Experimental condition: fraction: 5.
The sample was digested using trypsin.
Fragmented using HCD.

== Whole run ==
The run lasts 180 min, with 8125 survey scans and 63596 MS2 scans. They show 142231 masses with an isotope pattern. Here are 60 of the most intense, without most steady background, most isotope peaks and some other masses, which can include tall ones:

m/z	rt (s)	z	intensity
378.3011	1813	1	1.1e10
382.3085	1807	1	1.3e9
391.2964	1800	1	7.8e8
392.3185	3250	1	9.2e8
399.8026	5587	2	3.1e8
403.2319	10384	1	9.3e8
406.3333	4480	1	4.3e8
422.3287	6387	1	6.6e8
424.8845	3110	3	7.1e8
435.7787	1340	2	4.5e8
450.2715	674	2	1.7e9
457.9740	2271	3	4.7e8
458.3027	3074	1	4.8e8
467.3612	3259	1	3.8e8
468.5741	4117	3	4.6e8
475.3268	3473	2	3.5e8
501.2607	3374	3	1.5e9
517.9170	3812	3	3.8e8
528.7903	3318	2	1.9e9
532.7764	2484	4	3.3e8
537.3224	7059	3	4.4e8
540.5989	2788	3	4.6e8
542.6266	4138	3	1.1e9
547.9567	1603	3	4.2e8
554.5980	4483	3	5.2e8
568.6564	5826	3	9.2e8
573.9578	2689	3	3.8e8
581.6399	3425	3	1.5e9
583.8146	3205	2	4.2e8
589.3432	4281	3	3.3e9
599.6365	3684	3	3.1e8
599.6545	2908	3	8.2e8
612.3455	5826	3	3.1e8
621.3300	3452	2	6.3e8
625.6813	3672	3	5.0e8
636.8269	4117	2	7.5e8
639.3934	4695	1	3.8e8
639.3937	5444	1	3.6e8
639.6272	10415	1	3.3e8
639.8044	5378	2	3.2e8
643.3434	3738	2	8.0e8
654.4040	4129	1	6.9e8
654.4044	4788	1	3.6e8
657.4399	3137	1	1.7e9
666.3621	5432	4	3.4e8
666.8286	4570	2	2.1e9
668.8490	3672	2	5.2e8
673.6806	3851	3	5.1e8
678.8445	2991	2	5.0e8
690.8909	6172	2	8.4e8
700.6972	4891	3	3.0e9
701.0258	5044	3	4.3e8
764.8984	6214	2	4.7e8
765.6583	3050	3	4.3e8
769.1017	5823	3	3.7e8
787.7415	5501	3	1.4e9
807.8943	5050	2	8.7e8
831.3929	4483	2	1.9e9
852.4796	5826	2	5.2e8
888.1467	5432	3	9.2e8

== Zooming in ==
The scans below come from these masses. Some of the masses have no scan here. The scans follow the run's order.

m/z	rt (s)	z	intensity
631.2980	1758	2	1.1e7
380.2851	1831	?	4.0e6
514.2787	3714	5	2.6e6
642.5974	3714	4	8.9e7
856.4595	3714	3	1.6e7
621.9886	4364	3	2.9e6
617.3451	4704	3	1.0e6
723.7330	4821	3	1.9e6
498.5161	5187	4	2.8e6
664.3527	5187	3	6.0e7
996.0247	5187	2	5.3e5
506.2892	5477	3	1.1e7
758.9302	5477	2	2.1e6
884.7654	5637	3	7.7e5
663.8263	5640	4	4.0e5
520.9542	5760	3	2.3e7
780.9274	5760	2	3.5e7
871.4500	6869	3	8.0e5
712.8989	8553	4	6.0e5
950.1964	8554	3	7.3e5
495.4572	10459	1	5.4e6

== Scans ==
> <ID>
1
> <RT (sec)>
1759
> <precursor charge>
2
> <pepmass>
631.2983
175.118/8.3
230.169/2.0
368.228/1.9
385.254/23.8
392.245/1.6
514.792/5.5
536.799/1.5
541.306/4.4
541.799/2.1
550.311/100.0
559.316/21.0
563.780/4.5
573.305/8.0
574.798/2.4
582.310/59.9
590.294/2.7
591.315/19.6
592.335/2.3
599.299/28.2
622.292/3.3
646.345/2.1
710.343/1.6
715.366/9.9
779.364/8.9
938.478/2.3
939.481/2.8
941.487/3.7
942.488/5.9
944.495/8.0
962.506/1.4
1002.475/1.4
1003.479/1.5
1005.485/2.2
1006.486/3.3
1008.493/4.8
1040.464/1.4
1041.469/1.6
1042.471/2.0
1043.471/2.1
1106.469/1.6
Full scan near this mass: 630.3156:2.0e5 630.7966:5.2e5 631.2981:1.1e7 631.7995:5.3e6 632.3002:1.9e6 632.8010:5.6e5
Peak labels: precursor-H3PO4(2+) 582.310 | precursor-CH4SO(2+) 599.299 | y3 385.254 | y6-H3PO4 715.366 | b5-H3PO4 779.364 | y1 175.118 | precursor-H2O(2+) 622.292 | b4-CH4SO 646.345 | y3-NH3 368.228 | b1 392.245 | b4 710.343
Candidates: {"[TMTpro]-SGM[Oxidation]NS[Phospho]PLR": 0.99}

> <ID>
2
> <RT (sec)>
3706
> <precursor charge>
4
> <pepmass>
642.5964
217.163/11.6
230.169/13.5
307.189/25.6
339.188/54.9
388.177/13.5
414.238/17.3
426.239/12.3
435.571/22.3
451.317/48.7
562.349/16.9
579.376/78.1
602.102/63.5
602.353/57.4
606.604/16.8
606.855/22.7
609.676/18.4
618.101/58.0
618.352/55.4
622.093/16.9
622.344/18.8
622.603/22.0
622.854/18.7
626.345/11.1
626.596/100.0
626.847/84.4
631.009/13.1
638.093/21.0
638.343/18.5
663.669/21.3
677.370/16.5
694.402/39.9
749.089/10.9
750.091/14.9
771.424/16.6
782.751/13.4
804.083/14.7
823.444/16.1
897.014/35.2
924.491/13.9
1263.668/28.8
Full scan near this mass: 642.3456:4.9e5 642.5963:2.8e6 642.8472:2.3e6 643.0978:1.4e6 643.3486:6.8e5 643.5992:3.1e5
Peak labels: precursor-CH4SO(4+) 626.596 | precursor-CH4SO(4+) 13C 626.847 | y2 579.376 | precursor-H3PO4(4+) 618.101 | precursor-H3PO4(4+) 13C 618.352 | b3-H3PO4(2+) 339.188 | y1 451.317 | y3 694.402 | y10(2+) 897.014 | y8 1263.668 | b5(3+) 435.571 | b11(3+) 663.669 | precursor-H2O(4+) 638.093 | precursor-NH3(4+) 638.343 | y2-NH3 562.349 | b3-H3PO4 677.370 | y4 823.444 | y5 924.491 | b3(2+) 388.177
Candidates: {"[TMTpro]-RM[Oxidation]S[Phospho]PK[TMTpro]PELTEDQK[TMTpro]": 0.98}

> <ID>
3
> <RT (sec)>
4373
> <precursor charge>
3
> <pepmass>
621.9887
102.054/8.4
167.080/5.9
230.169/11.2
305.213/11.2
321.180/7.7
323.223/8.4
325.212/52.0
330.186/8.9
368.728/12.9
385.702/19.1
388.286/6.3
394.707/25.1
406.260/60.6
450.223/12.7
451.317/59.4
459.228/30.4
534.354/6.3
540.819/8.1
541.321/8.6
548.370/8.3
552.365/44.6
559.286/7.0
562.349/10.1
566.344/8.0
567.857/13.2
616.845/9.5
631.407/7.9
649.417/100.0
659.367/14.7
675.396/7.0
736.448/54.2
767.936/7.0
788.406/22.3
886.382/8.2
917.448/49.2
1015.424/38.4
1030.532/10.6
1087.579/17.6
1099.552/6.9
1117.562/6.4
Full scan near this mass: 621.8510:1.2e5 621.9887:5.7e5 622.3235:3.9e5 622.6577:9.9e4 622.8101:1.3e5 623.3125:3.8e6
Peak labels: y3 649.417 | b1 406.260 | y1 451.317 | y4 736.448 | y3(2+) 325.212 | b6-H3PO4 917.448 | y2 552.365 | b6 1015.424 | b5-H3PO4 788.406 | b4-H3PO4 659.367 | y4(2+) 368.728 | intact tag 305.213 | b7-H3PO4 1030.532 | Imm-E 102.054 | b5 886.382 | y3-H2O 631.407 | b8-H3PO4 1117.562 | y2-H2O 534.354
Candidates: {"[TMTpro]-TPS[Phospho]SEEISPTK[TMTpro]": 0.60, "[TMTpro]-TPSS[Phospho]EEISPTK[TMTpro]": 0.40}
Localization is not certain.

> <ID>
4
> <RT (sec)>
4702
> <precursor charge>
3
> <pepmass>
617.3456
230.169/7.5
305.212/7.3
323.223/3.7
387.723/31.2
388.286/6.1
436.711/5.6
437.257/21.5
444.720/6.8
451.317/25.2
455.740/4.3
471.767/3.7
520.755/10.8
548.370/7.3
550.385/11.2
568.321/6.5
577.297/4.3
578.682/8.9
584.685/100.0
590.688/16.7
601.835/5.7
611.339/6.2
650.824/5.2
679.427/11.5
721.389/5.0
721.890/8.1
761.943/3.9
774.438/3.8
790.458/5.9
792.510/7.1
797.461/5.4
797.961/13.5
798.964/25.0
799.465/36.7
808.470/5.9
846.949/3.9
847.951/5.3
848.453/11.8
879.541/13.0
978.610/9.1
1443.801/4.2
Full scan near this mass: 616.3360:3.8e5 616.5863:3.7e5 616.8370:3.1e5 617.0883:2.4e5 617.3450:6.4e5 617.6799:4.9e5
Peak labels: precursor-H3PO4(3+) 584.685 | b4-H3PO4(2+) 387.723 | y1 451.317 | b5-H3PO4(2+) 437.257 | y5 879.541 | y3 679.427 | y2 550.385 | b6-H2O(2+) 520.755 | y6 978.610 | intact tag 305.212 | y4 792.510 | precursor-H2O(3+) 611.339 | b8-H3PO4(2+) 601.835 | b4(2+) 436.711 | b8(2+) 650.824 | b7-H2O(2+) 577.297 | b4-H3PO4 774.438
Candidates: {"[TMTpro]-TRET[Phospho]VSIEVK[TMTpro]": 0.55, "[TMTpro]-T[Phospho]RETVSIEVK[TMTpro]": 0.40}
Localization is not certain.

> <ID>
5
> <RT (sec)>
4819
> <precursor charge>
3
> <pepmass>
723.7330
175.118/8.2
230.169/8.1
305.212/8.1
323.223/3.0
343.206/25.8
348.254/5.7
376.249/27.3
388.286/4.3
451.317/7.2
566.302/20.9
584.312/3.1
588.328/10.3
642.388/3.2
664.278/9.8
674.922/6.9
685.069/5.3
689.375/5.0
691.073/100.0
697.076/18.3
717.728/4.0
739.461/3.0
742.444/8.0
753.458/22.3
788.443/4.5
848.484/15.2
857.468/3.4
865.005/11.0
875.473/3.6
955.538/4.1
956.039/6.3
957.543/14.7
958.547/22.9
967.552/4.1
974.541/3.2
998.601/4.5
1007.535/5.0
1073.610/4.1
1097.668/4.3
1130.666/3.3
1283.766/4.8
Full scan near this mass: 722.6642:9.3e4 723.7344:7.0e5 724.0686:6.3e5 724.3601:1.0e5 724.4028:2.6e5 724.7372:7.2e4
Peak labels: precursor-H3PO4(3+) 691.073 | b1 376.249 | y3 343.206 | b9(2+) 753.458 | y6-H3PO4 566.302 | y14-H3PO4(2+) 848.484 | b12-H3PO4(2+) 865.005 | b3 588.328 | y6 664.278 | y1 175.118 | intact tag 305.212 | y12-H3PO4(2+) 742.444 | a1 348.254 | b4 689.375 | y10-H3PO4 1283.766 | y7-H3PO4 998.601 | b5 788.443 | y8-H3PO4 1097.668 | b8 1073.610 | precursor-H2O(3+) 717.728 | b6 875.473 | b6-H2O 857.468 | b7 974.541 | y10-H3PO4(2+) 642.388
Candidates: {"[TMTpro]-APDTVSVVK[TMTpro]PGS[Phospho]PAR": 0.99}

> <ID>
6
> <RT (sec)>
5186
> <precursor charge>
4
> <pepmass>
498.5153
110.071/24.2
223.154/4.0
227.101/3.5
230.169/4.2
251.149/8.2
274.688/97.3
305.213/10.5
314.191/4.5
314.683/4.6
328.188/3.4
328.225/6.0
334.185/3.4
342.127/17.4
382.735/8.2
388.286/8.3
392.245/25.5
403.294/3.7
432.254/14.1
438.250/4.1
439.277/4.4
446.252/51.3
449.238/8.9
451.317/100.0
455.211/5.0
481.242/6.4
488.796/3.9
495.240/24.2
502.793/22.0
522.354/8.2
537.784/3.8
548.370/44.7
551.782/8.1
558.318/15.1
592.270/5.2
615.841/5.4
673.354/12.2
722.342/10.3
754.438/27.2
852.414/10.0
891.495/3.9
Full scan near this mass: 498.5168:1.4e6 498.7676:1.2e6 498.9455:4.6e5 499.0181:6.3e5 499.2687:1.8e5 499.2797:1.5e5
Peak labels: y1 451.317 | y2(2+) 274.688 | b6-H3PO4(2+) 446.252 | y2 548.370 | b5-H3PO4 754.438 | b1 392.245 | b6(2+) 495.240 | Imm-H 110.071 | b7-H3PO4(2+) 502.793 | int(PED) 342.127 | b3-H3PO4 558.318 | b10-H3PO4(2+) 673.354 | intact tag 305.213 | b10(2+) 722.342 | b5 852.414 | int(HL) 251.149 | b7(2+) 551.782 | b9-H3PO4(2+) 615.841 | int(LPED) 455.211 | int(HL-CO) 223.154 | b6-H3PO4 891.495 | int(PE) 227.101 | int(PVH) 334.185
Candidates: {"[TMTpro]-SPS[Phospho]PVHLPEDPK[TMTpro]": 0.98}

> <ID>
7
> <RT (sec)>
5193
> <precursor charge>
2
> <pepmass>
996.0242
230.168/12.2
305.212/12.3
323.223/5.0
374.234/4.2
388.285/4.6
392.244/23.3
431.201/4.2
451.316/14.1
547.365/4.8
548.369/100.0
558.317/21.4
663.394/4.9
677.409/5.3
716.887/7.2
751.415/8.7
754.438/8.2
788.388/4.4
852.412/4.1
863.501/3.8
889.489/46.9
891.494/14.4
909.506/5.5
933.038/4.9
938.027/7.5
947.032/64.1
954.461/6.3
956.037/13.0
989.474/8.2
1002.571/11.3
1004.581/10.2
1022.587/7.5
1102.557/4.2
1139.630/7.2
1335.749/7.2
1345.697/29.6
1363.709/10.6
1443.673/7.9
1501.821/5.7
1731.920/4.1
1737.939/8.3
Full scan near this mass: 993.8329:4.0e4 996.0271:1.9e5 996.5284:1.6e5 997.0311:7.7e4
Same neutral mass as scan 6, at another charge and at about the same time. Shared peaks include scan 6's b1, b5, y1 and y2.
Peak labels: y2 548.369 | precursor-H3PO4(2+) 947.032 | y5 889.489 | b10-H3PO4 1345.697 | b1 392.244 | b3-H3PO4 558.317 | b6-H3PO4 891.494 | y1 451.316 | intact tag 305.212 | y6 1002.571 | b7-H3PO4 1004.581 | y11-H3PO4(2+) 751.415 | b5-H3PO4 754.438 | b6 989.474 | b10 1443.673 | y9 1335.749 | y7 1139.630 | y11-H3PO4 1501.821 | y3 663.394 | b7 1102.557 | b5 852.412
Candidates: {"[TMTpro]-SPS[Phospho]PVHLPEDPK[TMTpro]": 0.99}

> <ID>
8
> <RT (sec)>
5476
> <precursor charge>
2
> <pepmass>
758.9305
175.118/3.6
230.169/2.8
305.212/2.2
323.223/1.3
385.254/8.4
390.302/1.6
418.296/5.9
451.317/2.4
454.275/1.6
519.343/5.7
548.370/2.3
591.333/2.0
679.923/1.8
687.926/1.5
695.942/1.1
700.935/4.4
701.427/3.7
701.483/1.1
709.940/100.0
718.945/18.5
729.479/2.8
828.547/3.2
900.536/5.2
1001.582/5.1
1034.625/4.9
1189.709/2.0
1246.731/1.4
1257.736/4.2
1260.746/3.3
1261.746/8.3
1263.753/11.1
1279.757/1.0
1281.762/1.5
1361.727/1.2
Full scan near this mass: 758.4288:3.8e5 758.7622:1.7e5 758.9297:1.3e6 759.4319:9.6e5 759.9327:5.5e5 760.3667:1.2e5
Peak labels: precursor-H3PO4(2+) 709.940 | y3 385.254 | b1 418.296 | b2 519.343 | y8-H3PO4 900.536 | y9-H3PO4 1001.582 | b7-H3PO4 1034.625 | y1 175.118 | b5 828.547 | b4 729.479 | intact tag 305.212 | y5-H3PO4 591.333 | a1 390.302 | y4-H3PO4 454.275 | a4 701.483
Candidates: {"[TMTpro]-LTPIVHS[Phospho]PLR": 0.98}

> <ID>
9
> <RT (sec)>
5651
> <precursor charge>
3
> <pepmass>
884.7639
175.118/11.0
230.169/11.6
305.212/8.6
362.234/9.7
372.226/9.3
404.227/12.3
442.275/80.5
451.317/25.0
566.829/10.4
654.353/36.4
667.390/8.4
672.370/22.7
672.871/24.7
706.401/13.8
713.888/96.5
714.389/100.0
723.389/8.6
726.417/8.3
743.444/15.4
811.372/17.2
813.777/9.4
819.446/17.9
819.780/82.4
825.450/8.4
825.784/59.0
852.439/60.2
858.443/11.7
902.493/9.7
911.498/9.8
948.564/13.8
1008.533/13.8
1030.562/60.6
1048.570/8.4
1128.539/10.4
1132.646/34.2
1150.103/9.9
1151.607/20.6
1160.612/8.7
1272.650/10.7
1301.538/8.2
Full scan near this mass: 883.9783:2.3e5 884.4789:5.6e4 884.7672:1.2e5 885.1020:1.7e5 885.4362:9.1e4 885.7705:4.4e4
Peak labels: b12-H3PO4(2+) 13C 714.389 | b12-H3PO4(2+) 713.888 | y4 442.275 | y10-H3PO4 1030.562 | y6 654.353 | b11(2+) 13C 672.871 | b11(2+) 672.370 | b5 743.444 | y1 175.118 | y10 1128.539 | b1 362.234 | b5(2+) 372.226 | intact tag 305.212 | b5-NH3 726.417
Candidates: {"[TMTpro]-GPAGRPPPPPDT[Phospho]PPLS[Phospho]PDGPLR": 0.90}

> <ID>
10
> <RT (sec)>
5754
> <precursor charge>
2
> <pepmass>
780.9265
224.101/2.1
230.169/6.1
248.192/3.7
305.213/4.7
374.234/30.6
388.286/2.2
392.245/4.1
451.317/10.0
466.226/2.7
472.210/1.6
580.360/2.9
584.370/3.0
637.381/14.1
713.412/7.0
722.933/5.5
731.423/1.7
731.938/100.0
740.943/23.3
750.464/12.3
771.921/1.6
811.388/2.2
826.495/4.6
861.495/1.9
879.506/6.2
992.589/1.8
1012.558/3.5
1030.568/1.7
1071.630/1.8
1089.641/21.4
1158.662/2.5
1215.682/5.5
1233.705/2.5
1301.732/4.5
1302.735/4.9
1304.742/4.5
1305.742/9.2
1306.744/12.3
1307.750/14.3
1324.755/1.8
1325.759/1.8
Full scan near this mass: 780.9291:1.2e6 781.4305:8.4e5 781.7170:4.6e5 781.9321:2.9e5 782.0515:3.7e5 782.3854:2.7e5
Peak labels: precursor-H3PO4(2+) 731.938 | y7 1089.641 | y3 637.381 | y4 750.464 | y1 451.317 | b4-H3PO4 713.412 | y5 879.506 | intact tag 305.213 | b5-H3PO4 826.495 | b7-H3PO4 1012.558 | b3-H3PO4 584.370 | y2 580.360 | b4 811.388 | y5-H2O 861.495 | y7-H2O 1071.630 | y6 992.589 | b1 472.210 | precursor-H2O(2+) 771.921
Candidates: {"[TMTpro]-S[Phospho]PLELGEK[TMTpro]": 0.99}

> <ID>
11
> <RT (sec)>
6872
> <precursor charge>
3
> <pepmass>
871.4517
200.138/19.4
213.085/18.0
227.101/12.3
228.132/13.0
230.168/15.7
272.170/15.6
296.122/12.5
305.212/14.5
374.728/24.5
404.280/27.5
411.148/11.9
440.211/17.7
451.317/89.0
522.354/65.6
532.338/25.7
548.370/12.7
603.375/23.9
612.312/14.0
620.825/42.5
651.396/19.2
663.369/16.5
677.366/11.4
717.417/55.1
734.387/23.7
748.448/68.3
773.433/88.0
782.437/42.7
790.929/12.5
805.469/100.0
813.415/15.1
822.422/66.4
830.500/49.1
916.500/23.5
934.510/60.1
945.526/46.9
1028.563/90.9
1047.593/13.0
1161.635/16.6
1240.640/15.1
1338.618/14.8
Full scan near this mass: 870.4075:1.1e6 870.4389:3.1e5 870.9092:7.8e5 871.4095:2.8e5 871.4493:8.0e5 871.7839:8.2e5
Peak labels: y5 805.469 | b7-H3PO4 1028.563 | y1 451.317 | y4 748.448 | y2 522.354 | y6 934.510 | b4 717.417 | b5 830.500 | b6 945.526 | b1 404.280 | b2 532.338 | y4(2+) 374.728 | b3 603.375 | y6-H2O 916.500 | int(NL-CO) 200.138 | y3 651.396 | int(PD) 213.085 | int(PDIN) 440.211 | y8 1161.635 | b9-H3PO4 1240.640 | b9 1338.618 | intact tag 305.212 | y7 1047.593 | int(NL) 228.132 | int(PE) 227.101
Candidates: {"[TMTpro]-VQANLDT[Phospho]PDINIEGPEAK[TMTpro]": 0.98}

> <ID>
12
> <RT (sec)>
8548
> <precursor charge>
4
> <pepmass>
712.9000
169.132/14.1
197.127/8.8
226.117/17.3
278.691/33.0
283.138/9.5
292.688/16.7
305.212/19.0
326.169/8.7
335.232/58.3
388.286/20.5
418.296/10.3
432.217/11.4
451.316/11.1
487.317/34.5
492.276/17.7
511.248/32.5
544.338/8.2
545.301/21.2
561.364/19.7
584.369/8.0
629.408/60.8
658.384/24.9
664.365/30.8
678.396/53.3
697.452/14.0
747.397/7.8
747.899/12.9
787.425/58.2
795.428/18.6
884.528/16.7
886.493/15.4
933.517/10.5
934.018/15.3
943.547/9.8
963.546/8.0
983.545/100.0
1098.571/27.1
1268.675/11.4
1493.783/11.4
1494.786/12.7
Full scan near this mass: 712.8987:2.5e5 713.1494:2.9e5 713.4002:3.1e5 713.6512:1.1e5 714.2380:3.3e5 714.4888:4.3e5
Peak labels: y8 983.545 | b6-H3PO4(2+) 629.408 | y6 787.425 | b6(2+) 678.396 | b2-H3PO4 487.317 | int(PQGLD) 511.248 | y9 1098.571 | y5 658.384 | y4 545.301 | int(QK[TMTpro]) 561.364 | intact tag 305.212 | b4 795.428 | y8(2+) 492.276 | int(PQ) 226.117 | b11-H3PO4(2+) 884.528 | y7 886.493 | b11(2+) 13C 934.018 | int(PV-CO) 169.132 | b4-H3PO4 697.452 | y13(2+) 13C 747.899 | y13 13C 1494.786 | y3 432.217 | y13 1493.783 | y11 1268.675 | b11(2+) 933.517 | b1 418.296 | int(PQG) 283.138 | int(PV) 197.127 | int(LDP) 326.169 | y14(2+) 963.546 | b3-H3PO4 584.369 | y13(2+) 747.397
Candidates: {"[TMTpro]-IS[Phospho]PIQK[TMTpro]PQGLDPVEILQER": 0.98}

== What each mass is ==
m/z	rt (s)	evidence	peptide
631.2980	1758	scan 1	[TMTpro]-SGM[Oxidation]NS[Phospho]PLR
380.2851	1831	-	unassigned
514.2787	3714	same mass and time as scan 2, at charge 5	[TMTpro]-RM[Oxidation]S[Phospho]PK[TMTpro]PELTEDQK[TMTpro]
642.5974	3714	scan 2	[TMTpro]-RM[Oxidation]S[Phospho]PK[TMTpro]PELTEDQK[TMTpro]
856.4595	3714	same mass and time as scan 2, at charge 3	[TMTpro]-RM[Oxidation]S[Phospho]PK[TMTpro]PELTEDQK[TMTpro]
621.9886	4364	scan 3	[TMTpro]-TPS[Phospho]SEEISPTK[TMTpro] (site uncertain)
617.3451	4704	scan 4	[TMTpro]-TRET[Phospho]VSIEVK[TMTpro] (site uncertain)
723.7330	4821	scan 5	[TMTpro]-APDTVSVVK[TMTpro]PGS[Phospho]PAR
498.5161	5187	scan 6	[TMTpro]-SPS[Phospho]PVHLPEDPK[TMTpro]
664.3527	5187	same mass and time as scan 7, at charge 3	[TMTpro]-SPS[Phospho]PVHLPEDPK[TMTpro]
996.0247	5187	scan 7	[TMTpro]-SPS[Phospho]PVHLPEDPK[TMTpro]
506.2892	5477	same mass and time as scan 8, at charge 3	[TMTpro]-LTPIVHS[Phospho]PLR
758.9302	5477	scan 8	[TMTpro]-LTPIVHS[Phospho]PLR
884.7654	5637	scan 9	[TMTpro]-GPAGRPPPPPDT[Phospho]PPLS[Phospho]PDGPLR
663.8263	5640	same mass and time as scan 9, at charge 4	[TMTpro]-GPAGRPPPPPDT[Phospho]PPLS[Phospho]PDGPLR
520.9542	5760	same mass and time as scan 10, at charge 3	[TMTpro]-S[Phospho]PLELGEK[TMTpro]
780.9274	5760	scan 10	[TMTpro]-S[Phospho]PLELGEK[TMTpro]
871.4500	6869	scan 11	[TMTpro]-VQANLDT[Phospho]PDINIEGPEAK[TMTpro]
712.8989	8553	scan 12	[TMTpro]-IS[Phospho]PIQK[TMTpro]PQGLDPVEILQER
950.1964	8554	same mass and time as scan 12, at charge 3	[TMTpro]-IS[Phospho]PIQK[TMTpro]PQGLDPVEILQER
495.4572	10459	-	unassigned